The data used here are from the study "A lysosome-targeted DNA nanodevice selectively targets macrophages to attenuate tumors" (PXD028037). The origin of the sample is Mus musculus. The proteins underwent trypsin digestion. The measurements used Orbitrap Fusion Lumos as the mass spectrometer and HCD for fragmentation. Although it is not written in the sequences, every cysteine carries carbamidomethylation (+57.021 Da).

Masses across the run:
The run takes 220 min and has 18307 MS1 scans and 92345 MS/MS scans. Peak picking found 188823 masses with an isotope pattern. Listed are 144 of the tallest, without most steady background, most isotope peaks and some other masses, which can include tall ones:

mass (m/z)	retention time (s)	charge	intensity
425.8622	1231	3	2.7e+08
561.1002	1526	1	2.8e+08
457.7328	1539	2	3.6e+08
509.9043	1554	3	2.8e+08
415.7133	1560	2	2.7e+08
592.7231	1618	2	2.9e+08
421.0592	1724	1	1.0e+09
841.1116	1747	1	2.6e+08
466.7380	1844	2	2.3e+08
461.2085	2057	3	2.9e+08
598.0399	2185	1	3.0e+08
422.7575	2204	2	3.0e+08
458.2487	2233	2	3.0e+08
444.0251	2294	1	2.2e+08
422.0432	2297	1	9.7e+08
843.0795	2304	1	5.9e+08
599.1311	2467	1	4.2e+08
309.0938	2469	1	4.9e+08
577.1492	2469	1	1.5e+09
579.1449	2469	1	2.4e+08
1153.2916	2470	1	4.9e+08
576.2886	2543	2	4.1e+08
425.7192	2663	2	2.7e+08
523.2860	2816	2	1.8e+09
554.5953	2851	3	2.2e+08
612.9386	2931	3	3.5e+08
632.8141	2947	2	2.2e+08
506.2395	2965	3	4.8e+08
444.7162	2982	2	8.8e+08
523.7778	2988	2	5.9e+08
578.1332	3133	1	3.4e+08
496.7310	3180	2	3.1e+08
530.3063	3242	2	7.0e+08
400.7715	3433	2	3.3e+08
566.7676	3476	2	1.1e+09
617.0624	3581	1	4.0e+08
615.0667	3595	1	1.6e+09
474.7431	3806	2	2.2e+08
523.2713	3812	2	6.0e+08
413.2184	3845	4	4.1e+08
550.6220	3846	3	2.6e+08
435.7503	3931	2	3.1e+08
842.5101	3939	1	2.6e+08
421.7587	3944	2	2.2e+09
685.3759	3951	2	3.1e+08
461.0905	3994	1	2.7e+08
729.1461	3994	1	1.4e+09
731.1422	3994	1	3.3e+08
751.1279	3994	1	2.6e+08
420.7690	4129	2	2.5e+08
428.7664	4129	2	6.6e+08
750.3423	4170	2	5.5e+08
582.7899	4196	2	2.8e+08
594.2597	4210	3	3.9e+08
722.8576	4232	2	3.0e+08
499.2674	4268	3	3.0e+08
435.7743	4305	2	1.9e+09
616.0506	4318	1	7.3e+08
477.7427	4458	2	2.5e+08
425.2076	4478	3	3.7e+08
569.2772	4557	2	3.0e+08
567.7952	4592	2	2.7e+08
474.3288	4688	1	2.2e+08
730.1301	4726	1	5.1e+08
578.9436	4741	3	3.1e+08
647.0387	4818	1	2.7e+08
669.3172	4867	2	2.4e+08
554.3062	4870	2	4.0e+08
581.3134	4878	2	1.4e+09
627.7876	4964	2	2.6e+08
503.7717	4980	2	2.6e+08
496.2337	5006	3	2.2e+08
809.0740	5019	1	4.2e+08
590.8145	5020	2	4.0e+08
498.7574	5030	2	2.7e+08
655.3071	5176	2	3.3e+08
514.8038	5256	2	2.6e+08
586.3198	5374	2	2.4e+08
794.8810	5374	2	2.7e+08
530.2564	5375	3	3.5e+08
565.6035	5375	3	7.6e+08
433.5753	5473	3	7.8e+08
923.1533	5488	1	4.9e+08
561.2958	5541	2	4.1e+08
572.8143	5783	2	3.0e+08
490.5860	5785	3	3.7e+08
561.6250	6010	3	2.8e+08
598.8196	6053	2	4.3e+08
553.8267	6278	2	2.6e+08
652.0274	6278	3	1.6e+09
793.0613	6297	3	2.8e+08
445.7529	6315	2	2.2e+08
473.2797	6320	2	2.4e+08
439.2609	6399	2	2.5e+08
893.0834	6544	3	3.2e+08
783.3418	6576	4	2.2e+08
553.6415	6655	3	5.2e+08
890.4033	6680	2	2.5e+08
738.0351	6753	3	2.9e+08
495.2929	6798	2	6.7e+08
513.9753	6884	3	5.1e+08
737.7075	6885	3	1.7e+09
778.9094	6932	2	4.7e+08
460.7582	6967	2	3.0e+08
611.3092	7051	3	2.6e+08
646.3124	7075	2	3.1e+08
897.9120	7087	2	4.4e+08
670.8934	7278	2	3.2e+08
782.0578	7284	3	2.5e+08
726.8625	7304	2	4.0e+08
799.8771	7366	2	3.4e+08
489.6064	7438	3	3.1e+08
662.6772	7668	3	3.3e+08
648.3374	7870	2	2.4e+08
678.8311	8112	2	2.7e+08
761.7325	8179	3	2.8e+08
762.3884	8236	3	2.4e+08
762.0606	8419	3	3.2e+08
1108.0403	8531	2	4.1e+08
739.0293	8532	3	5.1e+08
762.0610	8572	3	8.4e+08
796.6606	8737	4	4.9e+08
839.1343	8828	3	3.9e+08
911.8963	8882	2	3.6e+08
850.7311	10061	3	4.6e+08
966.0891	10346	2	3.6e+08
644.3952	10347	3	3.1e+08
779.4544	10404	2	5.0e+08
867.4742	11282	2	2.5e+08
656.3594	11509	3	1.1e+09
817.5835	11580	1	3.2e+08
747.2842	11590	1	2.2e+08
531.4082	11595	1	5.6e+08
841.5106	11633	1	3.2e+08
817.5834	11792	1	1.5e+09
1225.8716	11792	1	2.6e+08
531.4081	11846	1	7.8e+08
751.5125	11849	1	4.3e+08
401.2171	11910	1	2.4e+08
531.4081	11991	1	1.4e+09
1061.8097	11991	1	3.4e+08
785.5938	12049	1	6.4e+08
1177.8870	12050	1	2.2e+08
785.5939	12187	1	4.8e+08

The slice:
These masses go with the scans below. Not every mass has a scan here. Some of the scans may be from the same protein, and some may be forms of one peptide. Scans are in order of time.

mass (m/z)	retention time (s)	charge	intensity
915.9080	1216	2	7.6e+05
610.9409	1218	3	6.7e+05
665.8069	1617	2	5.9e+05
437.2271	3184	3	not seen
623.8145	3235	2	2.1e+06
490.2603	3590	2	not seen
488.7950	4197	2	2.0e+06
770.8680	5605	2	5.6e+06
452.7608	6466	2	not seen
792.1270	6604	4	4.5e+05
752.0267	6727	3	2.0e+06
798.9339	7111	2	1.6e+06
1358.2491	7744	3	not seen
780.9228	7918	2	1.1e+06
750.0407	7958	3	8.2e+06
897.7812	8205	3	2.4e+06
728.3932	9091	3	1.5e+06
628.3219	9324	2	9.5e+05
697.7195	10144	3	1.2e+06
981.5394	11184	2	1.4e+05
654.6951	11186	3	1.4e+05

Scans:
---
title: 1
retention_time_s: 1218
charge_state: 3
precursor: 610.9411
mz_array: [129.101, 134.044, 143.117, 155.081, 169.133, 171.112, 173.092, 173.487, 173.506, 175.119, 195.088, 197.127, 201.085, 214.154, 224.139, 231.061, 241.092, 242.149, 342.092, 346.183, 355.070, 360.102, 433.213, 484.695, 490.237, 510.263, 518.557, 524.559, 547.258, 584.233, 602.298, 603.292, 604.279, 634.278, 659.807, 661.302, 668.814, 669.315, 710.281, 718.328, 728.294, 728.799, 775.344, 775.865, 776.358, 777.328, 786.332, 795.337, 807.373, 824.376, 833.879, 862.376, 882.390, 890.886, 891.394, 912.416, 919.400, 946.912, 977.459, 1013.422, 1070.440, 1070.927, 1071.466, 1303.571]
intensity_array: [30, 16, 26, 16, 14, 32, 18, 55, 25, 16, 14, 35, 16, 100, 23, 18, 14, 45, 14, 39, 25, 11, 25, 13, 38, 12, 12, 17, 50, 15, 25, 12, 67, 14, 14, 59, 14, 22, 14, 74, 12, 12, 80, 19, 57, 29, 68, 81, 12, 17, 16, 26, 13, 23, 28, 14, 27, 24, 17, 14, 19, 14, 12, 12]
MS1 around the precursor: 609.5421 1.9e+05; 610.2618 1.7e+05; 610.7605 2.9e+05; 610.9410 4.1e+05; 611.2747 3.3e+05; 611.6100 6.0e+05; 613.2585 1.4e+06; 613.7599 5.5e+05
Peptide: QIPGGGSGGGGSGSGGGGGGSGGGR
Chance of being right: 0.99
Explained peaks:
- 155.081: internal PG
- 175.119: y1
- 214.154: a2
- 224.139: b2-H2O
- 242.149: b2
- 346.183: y4
- 433.213: y5
- 490.237: y6
- 510.263: b6
- 547.258: y7
- 604.279: y8
- 661.302: y9
- 718.328: y10
- 775.344: y11
- 786.332: y23-H2O^2+
- 795.337: y23^2+
- 807.373: b11-H2O
- 862.376: y12
- 912.416: b12
- 919.400: y13

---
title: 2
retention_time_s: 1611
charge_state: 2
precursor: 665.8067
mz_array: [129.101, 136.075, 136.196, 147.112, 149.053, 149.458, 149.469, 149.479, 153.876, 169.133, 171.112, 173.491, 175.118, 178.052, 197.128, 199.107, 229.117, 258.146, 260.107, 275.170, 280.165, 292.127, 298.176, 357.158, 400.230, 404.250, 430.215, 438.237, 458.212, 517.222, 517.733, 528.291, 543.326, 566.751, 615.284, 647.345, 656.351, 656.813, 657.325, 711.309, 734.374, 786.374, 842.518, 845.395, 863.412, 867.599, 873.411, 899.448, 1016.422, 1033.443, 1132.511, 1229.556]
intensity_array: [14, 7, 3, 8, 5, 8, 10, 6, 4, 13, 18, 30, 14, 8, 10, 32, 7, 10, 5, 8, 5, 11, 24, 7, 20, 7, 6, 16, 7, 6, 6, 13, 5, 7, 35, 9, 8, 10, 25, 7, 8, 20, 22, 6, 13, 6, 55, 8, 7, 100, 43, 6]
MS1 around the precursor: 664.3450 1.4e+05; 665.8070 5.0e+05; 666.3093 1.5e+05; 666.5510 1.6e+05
Peptide: TPVCSEEQGPAR
Chance of being right: 0.99
Explained peaks:
- 169.133: internal PV-CO
- 171.112: a2
- 175.118: y1
- 197.128: internal PV
- 199.107: b2
- 260.107: internal VC
- 280.165: b3-H2O
- 298.176: b3
- 357.158: internal PVC
- 400.230: y4
- 430.215: a4
- 458.212: b4
- 517.222: y9^2+
- 528.291: y5
- 566.751: y10^2+
- 615.284: y11^2+
- 656.813: parent-H2O^2+
- 657.325: y6
- 786.374: y7
- 873.411: y8
- 1016.422: y9-NH3
- 1033.443: y9
- 1132.511: y10
- 1229.556: y11

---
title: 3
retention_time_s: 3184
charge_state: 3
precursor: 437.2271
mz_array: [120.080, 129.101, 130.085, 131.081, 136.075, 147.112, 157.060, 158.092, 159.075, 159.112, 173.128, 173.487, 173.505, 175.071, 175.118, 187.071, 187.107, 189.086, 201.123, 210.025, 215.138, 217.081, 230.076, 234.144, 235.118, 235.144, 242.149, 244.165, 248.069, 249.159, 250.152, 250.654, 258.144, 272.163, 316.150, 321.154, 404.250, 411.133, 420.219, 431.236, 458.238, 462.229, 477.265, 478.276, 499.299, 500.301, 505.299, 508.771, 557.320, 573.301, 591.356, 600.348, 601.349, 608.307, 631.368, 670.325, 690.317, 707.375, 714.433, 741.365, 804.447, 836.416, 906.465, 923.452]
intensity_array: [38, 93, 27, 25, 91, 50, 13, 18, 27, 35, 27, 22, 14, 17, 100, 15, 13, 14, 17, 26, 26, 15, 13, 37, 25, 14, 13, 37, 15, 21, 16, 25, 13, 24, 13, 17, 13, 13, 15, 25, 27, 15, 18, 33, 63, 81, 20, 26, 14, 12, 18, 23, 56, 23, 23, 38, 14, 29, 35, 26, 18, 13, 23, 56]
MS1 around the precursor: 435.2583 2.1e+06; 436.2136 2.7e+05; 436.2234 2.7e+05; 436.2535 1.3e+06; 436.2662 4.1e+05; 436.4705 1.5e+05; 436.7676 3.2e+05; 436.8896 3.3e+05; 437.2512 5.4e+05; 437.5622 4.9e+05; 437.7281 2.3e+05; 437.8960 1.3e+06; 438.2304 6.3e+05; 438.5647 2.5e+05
Peptide: ISSVSEVMKDSK
Chance of being right: 0.99
Explained peaks:
- 129.101: y1-H2O
- 130.085: y1-NH3
- 147.112: y1
- 173.128: a2
- 201.123: b2
- 234.144: y2
- 462.229: y8^2+
- 477.265: y4
- 608.307: y5
- 707.375: y6
- 836.416: y7
- 923.452: y8

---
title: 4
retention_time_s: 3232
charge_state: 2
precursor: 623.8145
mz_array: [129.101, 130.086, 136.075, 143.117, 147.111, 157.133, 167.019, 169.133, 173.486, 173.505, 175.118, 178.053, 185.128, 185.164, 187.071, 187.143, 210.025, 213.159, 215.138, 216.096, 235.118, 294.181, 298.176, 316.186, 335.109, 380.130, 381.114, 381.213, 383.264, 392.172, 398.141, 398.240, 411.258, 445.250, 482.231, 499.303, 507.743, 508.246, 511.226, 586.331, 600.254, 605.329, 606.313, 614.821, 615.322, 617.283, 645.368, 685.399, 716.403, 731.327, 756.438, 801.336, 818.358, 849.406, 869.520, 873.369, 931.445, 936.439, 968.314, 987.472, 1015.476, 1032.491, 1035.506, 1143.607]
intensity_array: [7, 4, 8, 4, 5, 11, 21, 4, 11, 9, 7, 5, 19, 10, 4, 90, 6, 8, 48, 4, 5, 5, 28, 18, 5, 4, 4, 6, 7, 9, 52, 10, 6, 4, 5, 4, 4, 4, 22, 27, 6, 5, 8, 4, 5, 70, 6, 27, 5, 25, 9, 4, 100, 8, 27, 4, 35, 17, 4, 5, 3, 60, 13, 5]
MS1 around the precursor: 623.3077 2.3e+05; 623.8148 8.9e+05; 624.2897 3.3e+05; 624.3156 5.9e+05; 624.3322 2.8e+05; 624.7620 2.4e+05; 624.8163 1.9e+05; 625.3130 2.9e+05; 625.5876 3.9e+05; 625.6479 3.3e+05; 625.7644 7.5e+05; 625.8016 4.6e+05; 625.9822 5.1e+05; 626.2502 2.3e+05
Peptide: TLTISNPQGCR
Chance of being right: 0.99
Explained peaks:
- 175.118: y1
- 187.143: a2
- 215.138: b2
- 298.176: b3-H2O
- 316.186: b3
- 392.172: y3
- 411.258: b4-H2O
- 507.743: y9-H2O^2+
- 508.246: y9-H2O^2+ M+1
- 600.254: y5-NH3
- 617.283: y5
- 731.327: y6
- 801.336: y7-NH3
- 818.358: y7
- 931.445: y8
- 1032.491: y9

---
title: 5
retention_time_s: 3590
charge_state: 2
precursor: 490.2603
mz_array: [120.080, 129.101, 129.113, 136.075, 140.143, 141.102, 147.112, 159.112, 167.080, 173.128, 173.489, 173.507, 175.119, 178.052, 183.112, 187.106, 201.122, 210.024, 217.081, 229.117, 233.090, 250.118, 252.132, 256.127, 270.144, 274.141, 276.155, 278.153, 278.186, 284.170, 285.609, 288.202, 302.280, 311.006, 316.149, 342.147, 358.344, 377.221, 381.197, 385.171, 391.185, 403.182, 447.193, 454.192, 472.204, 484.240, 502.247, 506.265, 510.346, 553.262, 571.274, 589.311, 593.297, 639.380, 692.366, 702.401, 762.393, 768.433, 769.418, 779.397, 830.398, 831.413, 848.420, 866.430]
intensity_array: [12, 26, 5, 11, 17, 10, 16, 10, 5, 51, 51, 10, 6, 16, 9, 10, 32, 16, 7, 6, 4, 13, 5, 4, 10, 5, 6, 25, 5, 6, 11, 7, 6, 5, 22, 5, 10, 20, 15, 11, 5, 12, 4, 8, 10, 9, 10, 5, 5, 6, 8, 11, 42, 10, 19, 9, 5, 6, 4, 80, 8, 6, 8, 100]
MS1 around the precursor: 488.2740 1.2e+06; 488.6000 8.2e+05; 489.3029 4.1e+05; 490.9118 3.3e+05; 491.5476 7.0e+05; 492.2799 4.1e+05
Compared with scan 3, the neutral mass is about 330.15 Da lighter. The peaks in common include scan 3's b2 and y1. Shifted by that mass: scan 3's y5 to 278.153 (y2 here), y6 to 377.221 (y3 here), y7 to 506.265 (y4 here), y8 to 593.297 (y5 here).
Peptide: ISSVSEVMK
Chance of being right: 0.99
Explained peaks:
- 129.101: y1-H2O
- 147.112: y1
- 159.112: internal SV-CO
- 173.128: a2
- 183.112: b2-H2O
- 187.106: internal SV
- 201.122: b2
- 217.081: internal SE
- 229.117: internal EV
- 256.127: internal SSV-H2O
- 270.144: b3-H2O
- 274.141: internal SSV
- 278.153: y2
- 316.149: internal VSE
- 377.221: y3
- 381.197: y7-H2O^2+
- 403.182: internal SVSE
- 447.193: internal SEVM
- 506.265: y4
- 593.297: y5
- 692.366: y6
- 779.397: y7
- 848.420: y8-H2O
- 866.430: y8

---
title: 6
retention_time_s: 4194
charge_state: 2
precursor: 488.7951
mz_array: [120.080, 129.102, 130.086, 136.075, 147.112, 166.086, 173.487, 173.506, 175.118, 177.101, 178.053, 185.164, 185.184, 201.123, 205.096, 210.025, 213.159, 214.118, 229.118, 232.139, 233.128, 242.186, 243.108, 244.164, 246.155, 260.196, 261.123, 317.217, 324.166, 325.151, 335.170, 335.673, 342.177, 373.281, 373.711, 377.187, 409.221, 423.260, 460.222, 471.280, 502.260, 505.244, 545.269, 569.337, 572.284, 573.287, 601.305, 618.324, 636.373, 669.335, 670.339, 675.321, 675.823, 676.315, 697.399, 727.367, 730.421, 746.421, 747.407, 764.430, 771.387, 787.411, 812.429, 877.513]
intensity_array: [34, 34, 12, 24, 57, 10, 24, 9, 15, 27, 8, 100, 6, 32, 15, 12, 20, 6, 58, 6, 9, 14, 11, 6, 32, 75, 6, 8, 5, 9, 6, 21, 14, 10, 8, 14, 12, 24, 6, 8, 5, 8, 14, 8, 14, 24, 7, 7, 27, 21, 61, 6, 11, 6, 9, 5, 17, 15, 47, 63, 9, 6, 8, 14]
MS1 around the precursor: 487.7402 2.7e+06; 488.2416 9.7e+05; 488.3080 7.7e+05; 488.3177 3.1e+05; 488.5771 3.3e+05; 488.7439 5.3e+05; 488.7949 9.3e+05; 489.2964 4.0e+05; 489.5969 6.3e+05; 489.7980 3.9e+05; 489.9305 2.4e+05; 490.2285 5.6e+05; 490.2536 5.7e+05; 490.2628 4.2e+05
Peptide: VIQNVYLK
Chance of being right: 0.99
Explained peaks:
- 129.102: y1-H2O
- 130.086: y1-NH3
- 136.075: Y immonium
- 147.112: y1
- 185.164: a2
- 213.159: b2
- 242.186: y2-H2O
- 260.196: y2
- 342.177: internal QNV
- 423.260: y3
- 636.373: y5
- 747.407: y6-NH3
- 764.430: y6
- 877.513: y7

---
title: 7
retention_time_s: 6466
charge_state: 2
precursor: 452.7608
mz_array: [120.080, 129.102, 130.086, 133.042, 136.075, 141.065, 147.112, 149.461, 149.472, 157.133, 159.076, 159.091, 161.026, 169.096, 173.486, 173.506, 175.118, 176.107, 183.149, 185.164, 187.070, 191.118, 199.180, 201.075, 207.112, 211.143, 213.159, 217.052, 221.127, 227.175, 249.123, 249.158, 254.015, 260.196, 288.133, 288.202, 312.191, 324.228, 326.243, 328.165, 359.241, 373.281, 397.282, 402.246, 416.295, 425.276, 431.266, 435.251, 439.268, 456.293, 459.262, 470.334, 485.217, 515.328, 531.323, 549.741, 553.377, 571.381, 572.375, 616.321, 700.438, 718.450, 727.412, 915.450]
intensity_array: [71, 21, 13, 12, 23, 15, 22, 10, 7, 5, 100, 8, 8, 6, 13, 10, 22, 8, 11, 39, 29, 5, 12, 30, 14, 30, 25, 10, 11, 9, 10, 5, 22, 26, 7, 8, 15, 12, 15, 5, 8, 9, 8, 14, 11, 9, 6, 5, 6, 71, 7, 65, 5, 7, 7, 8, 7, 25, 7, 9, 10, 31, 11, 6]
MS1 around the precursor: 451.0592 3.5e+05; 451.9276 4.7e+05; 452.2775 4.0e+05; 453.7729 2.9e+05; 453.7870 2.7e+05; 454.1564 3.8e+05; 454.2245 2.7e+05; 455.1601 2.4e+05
Peptide: DAFTPLIK
Chance of being right: 0.99
Explained peaks:
- 120.080: F immonium
- 129.102: y1-H2O
- 130.086: y1-NH3
- 147.112: y1
- 159.076: a2
- 187.070: b2
- 260.196: y2
- 312.191: internal TPL
- 324.228: internal PLI
- 373.281: y3
- 425.276: internal TPLI
- 459.262: internal FTPL
- 470.334: y4
- 571.381: y5
- 700.438: y6-H2O
- 718.450: y6
Likely also present: LVILANNCPALR, 3+, precursor 451.93. Ions: y1 175.118, b2 213.159, y2 288.202, b3 326.243, y3 359.241, y4 456.293, y5 616.321, y8 915.450

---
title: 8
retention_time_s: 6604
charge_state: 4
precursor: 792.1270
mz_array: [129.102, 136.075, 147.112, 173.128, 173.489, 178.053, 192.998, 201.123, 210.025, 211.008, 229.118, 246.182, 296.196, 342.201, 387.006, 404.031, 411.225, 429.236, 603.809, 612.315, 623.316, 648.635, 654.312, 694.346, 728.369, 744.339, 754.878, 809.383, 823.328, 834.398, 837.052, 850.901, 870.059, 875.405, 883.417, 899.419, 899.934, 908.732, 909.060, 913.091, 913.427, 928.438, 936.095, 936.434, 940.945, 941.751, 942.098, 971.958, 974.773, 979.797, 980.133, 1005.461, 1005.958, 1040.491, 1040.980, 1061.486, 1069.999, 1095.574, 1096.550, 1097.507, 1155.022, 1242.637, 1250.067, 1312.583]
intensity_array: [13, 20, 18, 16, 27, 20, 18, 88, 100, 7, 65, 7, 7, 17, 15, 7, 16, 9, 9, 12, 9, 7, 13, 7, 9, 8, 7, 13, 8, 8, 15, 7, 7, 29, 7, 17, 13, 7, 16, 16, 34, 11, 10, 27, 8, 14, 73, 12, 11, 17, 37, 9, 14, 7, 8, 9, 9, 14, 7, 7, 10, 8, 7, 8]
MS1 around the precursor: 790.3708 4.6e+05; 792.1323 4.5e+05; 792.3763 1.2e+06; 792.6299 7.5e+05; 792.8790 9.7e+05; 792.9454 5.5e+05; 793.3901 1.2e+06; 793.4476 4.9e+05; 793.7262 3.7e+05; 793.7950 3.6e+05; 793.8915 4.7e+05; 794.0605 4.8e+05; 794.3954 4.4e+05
Peptide: DLISLDSIDNHSSTGGQSDQGYGSKDELVK
Chance of being right: 0.99
Explained peaks:
- 129.102: y1-H2O
- 136.075: Y immonium
- 147.112: y1
- 201.123: a2
- 229.118: b2
- 246.182: y2
- 342.201: b3
- 411.225: b4-H2O
- 429.236: b4
- 603.809: y11-NH3^2+
- 612.315: y11^2+
- 834.398: y16^2+
- 837.052: y24^3+
- 875.405: y25^3+
- 913.091: y26^3+
- 913.427: y26^3+ M+1
- 928.438: y18^2+
- 942.098: y27^3+
- 971.958: y19^2+
- 979.797: y28^3+
- 980.133: y28^3+ M+1
- 1040.491: y20^2+
- 1095.574: y10
- 1097.507: y21^2+
- 1155.022: y22^2+
- 1312.583: y25^2+

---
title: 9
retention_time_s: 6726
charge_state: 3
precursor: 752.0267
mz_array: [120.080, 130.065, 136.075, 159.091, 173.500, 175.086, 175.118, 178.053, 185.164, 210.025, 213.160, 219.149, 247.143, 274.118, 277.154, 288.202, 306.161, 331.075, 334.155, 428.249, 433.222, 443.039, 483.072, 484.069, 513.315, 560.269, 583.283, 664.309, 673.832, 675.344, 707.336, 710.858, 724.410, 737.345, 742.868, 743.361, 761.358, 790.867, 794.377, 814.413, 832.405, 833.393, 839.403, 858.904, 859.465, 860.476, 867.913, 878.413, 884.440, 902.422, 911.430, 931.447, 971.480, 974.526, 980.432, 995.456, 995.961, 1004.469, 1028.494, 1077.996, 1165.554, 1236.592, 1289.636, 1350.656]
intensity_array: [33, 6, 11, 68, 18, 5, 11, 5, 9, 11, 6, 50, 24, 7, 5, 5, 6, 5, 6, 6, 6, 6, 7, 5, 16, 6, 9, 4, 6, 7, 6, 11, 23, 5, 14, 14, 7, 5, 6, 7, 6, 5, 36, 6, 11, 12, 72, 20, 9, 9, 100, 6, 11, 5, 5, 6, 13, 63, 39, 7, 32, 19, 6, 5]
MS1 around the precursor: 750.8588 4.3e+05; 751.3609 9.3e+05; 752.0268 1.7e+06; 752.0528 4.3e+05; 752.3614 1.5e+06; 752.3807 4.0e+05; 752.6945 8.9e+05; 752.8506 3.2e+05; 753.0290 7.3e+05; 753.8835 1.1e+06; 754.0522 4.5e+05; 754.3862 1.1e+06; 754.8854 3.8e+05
Peptide: VFWSGPCALAHGSCPNPIQR
Chance of being right: 0.99
Explained peaks:
- 120.080: F immonium
- 159.091: W immonium
- 175.118: y1
- 219.149: a2
- 247.143: b2
- 274.118: internal WS
- 306.161: internal FW-CO
- 334.155: internal FW
- 433.222: b3
- 513.315: y4
- 583.283: y10^2+
- 675.344: y12^2+
- 710.858: y13^2+
- 724.410: y6
- 790.867: y14^2+
- 839.403: y15^2+
- 858.904: y16-H2O^2+
- 867.913: y16^2+
- 884.440: y7
- 902.422: y17-H2O^2+
- 911.430: y17^2+
- 971.480: y8
- 995.456: y18-H2O^2+
- 995.961: y18-NH3^2+
- 1004.469: y18^2+
- 1028.494: y9
- 1077.996: y19^2+
- 1165.554: y10
- 1236.592: y11

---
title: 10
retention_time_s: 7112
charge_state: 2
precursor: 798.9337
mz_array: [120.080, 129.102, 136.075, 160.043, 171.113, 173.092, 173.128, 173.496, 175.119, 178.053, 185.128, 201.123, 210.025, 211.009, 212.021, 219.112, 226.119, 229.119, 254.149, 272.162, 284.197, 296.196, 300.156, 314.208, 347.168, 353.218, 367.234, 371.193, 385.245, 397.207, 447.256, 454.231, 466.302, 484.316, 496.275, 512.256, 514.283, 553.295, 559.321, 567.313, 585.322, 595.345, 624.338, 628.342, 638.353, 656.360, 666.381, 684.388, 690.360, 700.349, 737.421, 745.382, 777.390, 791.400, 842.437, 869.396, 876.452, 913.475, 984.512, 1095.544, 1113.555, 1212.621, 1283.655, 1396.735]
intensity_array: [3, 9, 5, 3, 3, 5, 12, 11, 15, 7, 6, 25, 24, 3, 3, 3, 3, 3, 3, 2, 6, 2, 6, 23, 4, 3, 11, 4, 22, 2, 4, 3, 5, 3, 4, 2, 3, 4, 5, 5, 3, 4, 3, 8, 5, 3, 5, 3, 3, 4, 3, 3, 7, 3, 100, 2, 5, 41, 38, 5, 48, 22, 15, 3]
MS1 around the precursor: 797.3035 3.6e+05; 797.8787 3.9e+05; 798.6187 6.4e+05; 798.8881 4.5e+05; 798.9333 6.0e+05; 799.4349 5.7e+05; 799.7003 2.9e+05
Peptide: TVLAVEAAPGELVGDR
Chance of being right: 0.99
Explained peaks:
- 171.113: internal AV
- 173.128: a2
- 175.119: y1
- 185.128: internal LA
- 201.123: b2
- 226.119: internal APG
- 229.119: internal VE
- 284.197: internal VLA
- 296.196: b3-H2O
- 300.156: internal AVE
- 314.208: b3
- 347.168: y3
- 367.234: b4-H2O
- 371.193: internal AVEA
- 385.245: b4
- 397.207: internal PGEL
- 466.302: b5-H2O
- 484.316: b5
- 496.275: internal PGELV
- 553.295: internal PGELVG
- 559.321: y5
- 595.345: b6-H2O
- 666.381: b7-H2O
- 684.388: b7
- 690.360: y14-NH3^2+
- 737.421: b8-H2O
- 745.382: y7
- 842.437: y8
- 913.475: y9
- 984.512: y10
- 1095.544: y11-H2O
- 1113.555: y11
- 1212.621: y12
- 1283.655: y13
- 1396.735: y14

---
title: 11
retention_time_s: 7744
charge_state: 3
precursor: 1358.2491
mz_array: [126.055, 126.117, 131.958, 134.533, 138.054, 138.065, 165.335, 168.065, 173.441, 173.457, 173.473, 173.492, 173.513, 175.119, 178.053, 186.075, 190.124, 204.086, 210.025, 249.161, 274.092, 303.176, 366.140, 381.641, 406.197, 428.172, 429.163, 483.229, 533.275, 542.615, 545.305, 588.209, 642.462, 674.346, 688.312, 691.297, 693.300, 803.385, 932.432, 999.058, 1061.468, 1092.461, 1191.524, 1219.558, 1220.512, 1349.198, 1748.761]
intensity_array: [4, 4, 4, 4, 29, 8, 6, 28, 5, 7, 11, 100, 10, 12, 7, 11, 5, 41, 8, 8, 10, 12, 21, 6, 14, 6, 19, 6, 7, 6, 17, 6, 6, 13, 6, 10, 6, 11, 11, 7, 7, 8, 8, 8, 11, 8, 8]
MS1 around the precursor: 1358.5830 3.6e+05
Peptide: IYEVCSN[Deamidated]GPAPTESQPTDDYVLGEEEEEEEEELQR picked at isotope +1
Chance of being right: 0.90
Explained peaks:
- 175.119: y1
- 249.161: a2
- 303.176: y2
- 406.197: b3
- 429.163: internal PTDD
- 545.305: y4
- 674.346: y5
- 803.385: y6
- 932.432: y7
- 1061.468: y8
- 1092.461: b10

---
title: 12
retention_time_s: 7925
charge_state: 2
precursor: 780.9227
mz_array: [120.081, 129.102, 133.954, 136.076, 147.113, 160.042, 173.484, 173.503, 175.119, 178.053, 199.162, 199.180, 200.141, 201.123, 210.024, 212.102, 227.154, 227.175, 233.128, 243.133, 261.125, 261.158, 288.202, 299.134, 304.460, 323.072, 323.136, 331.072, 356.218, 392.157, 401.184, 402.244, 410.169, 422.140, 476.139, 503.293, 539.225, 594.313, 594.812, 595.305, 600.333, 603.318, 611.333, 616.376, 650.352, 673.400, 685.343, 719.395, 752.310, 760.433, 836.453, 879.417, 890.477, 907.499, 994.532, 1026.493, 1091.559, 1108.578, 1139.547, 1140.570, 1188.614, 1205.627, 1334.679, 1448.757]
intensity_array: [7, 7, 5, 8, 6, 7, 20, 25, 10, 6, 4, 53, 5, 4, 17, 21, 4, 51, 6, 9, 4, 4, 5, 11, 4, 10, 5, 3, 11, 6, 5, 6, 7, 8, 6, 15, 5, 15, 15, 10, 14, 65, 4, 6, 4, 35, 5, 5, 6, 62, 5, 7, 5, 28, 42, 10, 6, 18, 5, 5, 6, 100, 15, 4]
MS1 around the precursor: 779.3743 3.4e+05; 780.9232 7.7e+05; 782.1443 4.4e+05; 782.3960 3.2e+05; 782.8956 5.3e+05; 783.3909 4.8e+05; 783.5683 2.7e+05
Peptide: ILEPNSFSGLTNLR
Chance of being right: 0.99
Explained peaks:
- 120.081: F immonium
- 175.119: y1
- 199.180: a2
- 212.102: internal PN
- 227.175: b2
- 243.133: internal LE
- 288.202: y2
- 299.134: internal PNS
- 356.218: b3
- 402.244: y3
- 503.293: y4
- 594.313: y11-H2O^2+
- 594.812: y11-H2O^2+ M+1
- 603.318: y11^2+
- 616.376: y5
- 673.400: y6
- 760.433: y7
- 890.477: y8-NH3
- 907.499: y8
- 994.532: y9
- 1091.559: y10-NH3
- 1108.578: y10
- 1205.627: y11
- 1334.679: y12

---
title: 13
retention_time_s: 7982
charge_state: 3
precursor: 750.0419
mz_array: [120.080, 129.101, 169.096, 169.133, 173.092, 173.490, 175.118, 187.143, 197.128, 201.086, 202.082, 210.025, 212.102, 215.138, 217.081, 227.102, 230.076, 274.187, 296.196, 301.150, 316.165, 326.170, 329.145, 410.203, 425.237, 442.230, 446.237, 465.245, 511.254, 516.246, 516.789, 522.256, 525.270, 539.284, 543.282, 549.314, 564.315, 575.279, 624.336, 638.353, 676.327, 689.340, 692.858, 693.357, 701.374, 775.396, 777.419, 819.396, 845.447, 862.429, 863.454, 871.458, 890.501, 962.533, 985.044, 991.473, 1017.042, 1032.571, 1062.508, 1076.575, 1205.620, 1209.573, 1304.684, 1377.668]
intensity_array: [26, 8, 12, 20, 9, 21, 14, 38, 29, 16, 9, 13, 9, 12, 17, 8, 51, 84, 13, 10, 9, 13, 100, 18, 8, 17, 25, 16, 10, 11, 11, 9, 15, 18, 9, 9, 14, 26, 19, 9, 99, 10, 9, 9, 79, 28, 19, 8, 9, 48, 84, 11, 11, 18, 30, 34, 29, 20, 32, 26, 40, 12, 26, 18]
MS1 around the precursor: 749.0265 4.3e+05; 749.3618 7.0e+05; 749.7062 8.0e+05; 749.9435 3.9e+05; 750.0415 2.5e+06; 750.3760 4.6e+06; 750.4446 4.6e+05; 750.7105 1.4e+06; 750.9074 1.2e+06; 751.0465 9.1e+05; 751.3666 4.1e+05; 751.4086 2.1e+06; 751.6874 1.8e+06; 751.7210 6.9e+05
Peptide: NDVITVQTPAFAESVTEGDVR
Chance of being right: 0.99
Explained peaks:
- 120.080: F immonium
- 169.096: internal PA
- 173.092: internal AE-CO
- 175.118: y1
- 187.143: internal IT-CO
- 197.128: internal IT-H2O
- 201.086: internal AE
- 202.082: a2
- 215.138: internal IT
- 217.081: internal ES
- 230.076: b2
- 274.187: y2
- 301.150: a3
- 316.165: internal PAF
- 329.145: b3
- 442.230: b4
- 446.237: y4
- 516.246: internal PAFAE
- 525.270: b5-H2O
- 543.282: b5
- 575.279: y5
- 624.336: b6-H2O
- 676.327: y6
- 689.340: y13^2+
- 775.396: y7
- 862.429: y8
- 871.458: b8
- 991.473: y9
- 1062.508: y10
- 1209.573: y11
- 1377.668: y13

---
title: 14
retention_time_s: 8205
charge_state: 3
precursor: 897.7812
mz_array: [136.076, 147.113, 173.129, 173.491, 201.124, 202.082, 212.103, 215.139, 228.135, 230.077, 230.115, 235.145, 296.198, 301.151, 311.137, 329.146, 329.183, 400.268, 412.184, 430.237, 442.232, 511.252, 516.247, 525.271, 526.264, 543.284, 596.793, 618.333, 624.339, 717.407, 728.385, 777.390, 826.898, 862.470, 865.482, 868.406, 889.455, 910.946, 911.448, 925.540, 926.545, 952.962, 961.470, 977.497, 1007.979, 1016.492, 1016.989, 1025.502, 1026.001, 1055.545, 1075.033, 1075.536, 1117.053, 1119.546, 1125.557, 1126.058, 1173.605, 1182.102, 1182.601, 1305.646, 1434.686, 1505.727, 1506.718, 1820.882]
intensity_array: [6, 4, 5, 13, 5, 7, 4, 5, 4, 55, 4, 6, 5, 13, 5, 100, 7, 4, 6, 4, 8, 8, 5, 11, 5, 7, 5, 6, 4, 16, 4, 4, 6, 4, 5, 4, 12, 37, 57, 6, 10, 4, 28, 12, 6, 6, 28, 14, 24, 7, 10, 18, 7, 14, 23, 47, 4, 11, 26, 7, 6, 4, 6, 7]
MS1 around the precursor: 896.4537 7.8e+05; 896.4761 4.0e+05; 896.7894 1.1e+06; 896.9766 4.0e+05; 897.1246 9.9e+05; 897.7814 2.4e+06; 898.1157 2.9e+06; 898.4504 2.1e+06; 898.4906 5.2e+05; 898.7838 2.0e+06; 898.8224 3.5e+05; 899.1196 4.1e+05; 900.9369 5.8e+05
Compared with scan 13, this peptide measures about 443.22 Da heavier. Recurring here: scan 13's b2, b3, b4 and b5. Moved by the same mass: scan 13's y1 to 618.333 (y4 here), y2 to 717.407 (y5 here), y4 to 889.455 (y7 here), y6 to 1119.546 (y9 here), y8 to 1305.646 (y11 here).
Peptide: NDVITVQTPAFAESVTEGDVRWEK
Chance of being right: 0.99
Explained peaks:
- 147.113: y1
- 173.129: internal TV-CO
- 201.124: internal TV
- 202.082: a2
- 212.103: internal QT-H2O
- 215.139: internal IT
- 228.135: internal VQ
- 230.077: b2
- 230.115: internal QT
- 301.151: a3
- 311.137: b3-H2O
- 329.146: b3
- 329.183: internal TVQ
- 442.232: b4
- 516.247: internal PAFAE
- 525.271: b5-H2O
- 543.284: b5
- 618.333: y4
- 624.339: b6-H2O
- 717.407: y5
- 826.898: y14^2+
- 889.455: y7
- 910.946: y16^2+
- 911.448: y16^2+ M+1
- 952.962: y17-NH3^2+
- 961.470: y17^2+
- 1016.492: y18-H2O^2+
- 1016.989: y18-NH3^2+
- 1025.502: y18^2+
- 1026.001: y18^2+ M+1
- 1075.033: y19^2+
- 1075.536: y19^2+ M+1
- 1117.053: y20-NH3^2+
- 1119.546: y9
- 1125.557: y20^2+
- 1126.058: y20^2+ M+1
- 1182.102: y21^2+
- 1182.601: y21^2+ M+1
- 1305.646: y11
- 1434.686: y12
- 1505.727: y13
- 1506.718: y13 M+1
- 1820.882: y16

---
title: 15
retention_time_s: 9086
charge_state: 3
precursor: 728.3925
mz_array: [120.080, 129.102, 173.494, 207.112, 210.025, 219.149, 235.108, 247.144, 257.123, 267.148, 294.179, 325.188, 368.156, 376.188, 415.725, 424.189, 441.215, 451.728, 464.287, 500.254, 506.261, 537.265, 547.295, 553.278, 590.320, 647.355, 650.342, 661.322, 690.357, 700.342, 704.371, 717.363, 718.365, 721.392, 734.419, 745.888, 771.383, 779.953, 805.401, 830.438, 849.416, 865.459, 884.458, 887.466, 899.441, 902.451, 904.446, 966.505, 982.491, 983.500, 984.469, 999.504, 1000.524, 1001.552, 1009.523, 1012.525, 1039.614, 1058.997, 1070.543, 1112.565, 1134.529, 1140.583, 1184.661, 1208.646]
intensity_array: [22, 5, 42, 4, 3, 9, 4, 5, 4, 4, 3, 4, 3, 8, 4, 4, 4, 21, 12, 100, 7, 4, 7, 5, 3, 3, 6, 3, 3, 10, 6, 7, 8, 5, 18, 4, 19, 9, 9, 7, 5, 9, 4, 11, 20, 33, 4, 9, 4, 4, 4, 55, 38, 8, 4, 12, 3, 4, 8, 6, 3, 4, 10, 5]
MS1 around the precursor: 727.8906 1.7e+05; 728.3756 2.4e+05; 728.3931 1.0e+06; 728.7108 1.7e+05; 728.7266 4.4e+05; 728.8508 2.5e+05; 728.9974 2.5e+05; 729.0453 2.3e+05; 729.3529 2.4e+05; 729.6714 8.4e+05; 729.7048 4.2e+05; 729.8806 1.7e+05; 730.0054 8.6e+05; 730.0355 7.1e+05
Peptide: LGPPVPDPNLLAPPSGNPAGFR
Chance of being right: 0.90
Explained peaks:
- 120.080: F immonium
- 325.188: internal PNL
- 451.728: y9^2+
- 464.287: b5
- 500.254: y10^2+
- 506.261: internal PPVPD
- 537.265: internal PDPNL
- 547.295: y5
- 718.365: y7
- 745.888: y15-NH3^2+
- 805.401: y8
- 887.466: b9
- 902.451: y9
- 999.504: y10
- 1070.543: y11
- 1184.661: b12

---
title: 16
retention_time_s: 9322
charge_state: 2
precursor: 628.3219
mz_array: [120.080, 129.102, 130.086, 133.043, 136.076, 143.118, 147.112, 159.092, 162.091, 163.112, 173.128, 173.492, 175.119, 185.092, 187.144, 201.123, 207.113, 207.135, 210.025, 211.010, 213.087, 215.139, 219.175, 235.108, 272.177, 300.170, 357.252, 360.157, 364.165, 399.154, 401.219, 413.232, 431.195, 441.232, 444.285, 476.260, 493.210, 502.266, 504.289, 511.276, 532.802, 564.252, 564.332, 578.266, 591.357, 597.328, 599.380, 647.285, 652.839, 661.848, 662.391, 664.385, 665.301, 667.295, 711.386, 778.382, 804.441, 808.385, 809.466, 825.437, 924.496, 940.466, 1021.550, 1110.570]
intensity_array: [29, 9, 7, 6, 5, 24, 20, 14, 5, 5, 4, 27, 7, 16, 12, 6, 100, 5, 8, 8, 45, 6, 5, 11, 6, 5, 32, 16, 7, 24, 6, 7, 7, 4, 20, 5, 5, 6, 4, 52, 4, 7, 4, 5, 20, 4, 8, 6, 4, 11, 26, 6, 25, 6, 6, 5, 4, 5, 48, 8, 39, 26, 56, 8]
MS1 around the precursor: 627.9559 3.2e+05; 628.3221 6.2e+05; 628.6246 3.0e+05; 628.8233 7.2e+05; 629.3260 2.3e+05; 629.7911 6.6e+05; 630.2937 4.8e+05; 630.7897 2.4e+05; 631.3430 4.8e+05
Peptide: SFPDFAFSPLK
Chance of being right: 0.99
Explained peaks:
- 120.080: F immonium
- 129.102: y1-H2O
- 130.086: y1-NH3
- 147.112: y1
- 185.092: internal SP
- 207.113: a2
- 213.087: internal PD
- 235.108: b2
- 357.252: y3
- 360.157: internal FPD
- 431.195: internal PDFA
- 444.285: y4
- 502.266: y9-H2O^2+
- 511.276: y9^2+
- 578.266: internal PDFAF
- 591.357: y5
- 647.285: b6-H2O
- 662.391: y6
- 665.301: b6
- 809.466: y7
- 924.496: y8
- 1021.550: y9

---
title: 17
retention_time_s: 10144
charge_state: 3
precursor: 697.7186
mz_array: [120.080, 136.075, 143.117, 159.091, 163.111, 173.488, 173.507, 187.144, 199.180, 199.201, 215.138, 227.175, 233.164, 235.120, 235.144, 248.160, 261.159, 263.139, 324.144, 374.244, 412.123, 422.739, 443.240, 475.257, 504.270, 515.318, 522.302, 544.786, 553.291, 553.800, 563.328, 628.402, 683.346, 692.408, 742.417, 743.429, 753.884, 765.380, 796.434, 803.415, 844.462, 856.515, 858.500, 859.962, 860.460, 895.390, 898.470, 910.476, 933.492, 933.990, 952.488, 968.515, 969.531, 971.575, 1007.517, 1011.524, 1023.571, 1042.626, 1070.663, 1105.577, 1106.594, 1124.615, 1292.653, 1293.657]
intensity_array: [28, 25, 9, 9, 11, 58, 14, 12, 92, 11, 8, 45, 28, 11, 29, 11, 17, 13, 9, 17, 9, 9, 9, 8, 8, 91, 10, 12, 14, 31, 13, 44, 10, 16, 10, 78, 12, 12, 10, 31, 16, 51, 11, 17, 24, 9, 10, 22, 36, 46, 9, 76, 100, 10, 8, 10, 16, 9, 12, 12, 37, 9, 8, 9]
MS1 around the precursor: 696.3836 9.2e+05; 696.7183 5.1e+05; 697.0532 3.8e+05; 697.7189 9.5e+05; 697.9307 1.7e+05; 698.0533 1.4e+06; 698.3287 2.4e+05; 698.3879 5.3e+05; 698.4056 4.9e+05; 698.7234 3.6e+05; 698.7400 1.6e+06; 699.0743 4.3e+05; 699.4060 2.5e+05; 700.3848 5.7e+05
Peptide: LIFIVDVWHPELTPQQR
Chance of being right: 0.90
Explained peaks:
- 120.080: F immonium
- 159.091: W immonium
- 199.180: a2
- 227.175: b2
- 374.244: b3
- 475.257: internal FIVD
- 553.291: y9^2+
- 742.417: y6
- 968.515: y8
- 1105.577: y9

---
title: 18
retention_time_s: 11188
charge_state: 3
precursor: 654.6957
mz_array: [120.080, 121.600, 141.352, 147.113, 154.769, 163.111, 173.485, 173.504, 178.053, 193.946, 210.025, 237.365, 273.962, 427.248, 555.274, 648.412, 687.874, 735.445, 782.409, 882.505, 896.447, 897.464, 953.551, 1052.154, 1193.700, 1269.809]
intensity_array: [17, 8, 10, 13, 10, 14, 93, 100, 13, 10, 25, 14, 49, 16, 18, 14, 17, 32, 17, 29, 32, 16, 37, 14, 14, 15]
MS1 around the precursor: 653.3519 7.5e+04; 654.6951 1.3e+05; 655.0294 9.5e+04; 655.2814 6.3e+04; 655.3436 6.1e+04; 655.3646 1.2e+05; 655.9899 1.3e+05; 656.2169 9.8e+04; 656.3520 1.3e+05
Peptide: NPITELNNLAFSGLFALK
Chance of being right: 0.90
Explained peaks:
- 120.080: F immonium
- 147.113: y1
- 555.274: b5
- 648.412: y6
- 735.445: y7
- 782.409: b7
- 882.505: y8
- 896.447: b8
- 953.551: y9

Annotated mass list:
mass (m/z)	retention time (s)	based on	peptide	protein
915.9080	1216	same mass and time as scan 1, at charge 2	QIPGGGSGGGGSGSGGGGGGSGGGR	Srp68
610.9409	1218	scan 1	QIPGGGSGGGGSGSGGGGGGSGGGR	Srp68
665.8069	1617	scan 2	TPVCSEEQGPAR	Tbc1d2b
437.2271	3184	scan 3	ISSVSEVMKDSK	Immt
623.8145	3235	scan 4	TLTISNPQGCR	Irf5
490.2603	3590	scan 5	ISSVSEVMK	Immt
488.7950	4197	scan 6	VIQNVYLK	Tlr13
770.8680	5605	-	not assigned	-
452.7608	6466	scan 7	DAFTPLIK	Tlr13
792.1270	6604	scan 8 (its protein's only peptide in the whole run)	DLISLDSIDNHSSTGGQSDQGYGSKDELVK	Dennd4c (or a close relative) (rests on one peptide)
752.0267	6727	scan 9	VFWSGPCALAHGSCPNPIQR	Irf5
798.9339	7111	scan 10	TVLAVEAAPGELVGDR	Tbc1d2b
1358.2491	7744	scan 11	IYEVCSN[Deamidated]GPAPTESQPTDDYVLGEEEEEEEEELQR picked at isotope +1	Irf5
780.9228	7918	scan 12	ILEPNSFSGLTNLR	Tlr13
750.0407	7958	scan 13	NDVITVQTPAFAESVTEGDVR	Dlst
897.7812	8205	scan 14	NDVITVQTPAFAESVTEGDVRWEK	Dlst
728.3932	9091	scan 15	LGPPVPDPNLLAPPSGNPAGFR	Irf5
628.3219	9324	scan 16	SFPDFAFSPLK	Tlr13
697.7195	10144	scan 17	LIFIVDVWHPELTPQQR	Asph
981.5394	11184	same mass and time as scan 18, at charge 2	NPITELNNLAFSGLFALK	Tlr13
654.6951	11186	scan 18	NPITELNNLAFSGLFALK	Tlr13

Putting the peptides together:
- Scans 2 and 10: 2 peptides of TBC1 domain family member 2B (Tbc1d2b, Q3U0J8). These scans cover residues 187-202 and 553-564 of its 965 residues.
- Scans 3 and 5: 2 peptides of MICOS complex subunit Mic60 (Immt, Q8CAQ8). These scans cover residues 111-122 of its 757 residues.
- Scans 4, 9, 11 and 15: 4 peptides of Interferon regulatory factor 5 (Irf5, P56477). These scans cover residues 117-151, 190-211, 262-272 and 343-362 of its 497 residues.
- Scans 6, 7, 12, 16 and 18: 5 peptides of Toll-like receptor 13 (Tlr13, Q6R5N8). These scans cover residues 192-199, 284-291, 434-444, 454-471 and 530-543 of its 991 residues.
- Scans 13 and 14: 2 peptides of Dihydrolipoyllysine-residue succinyltransferase component of 2-oxoglutarate dehydrogenase complex, mitochondrial (Dlst, Q9D2G2). These scans cover residues 69-92 of its 454 residues.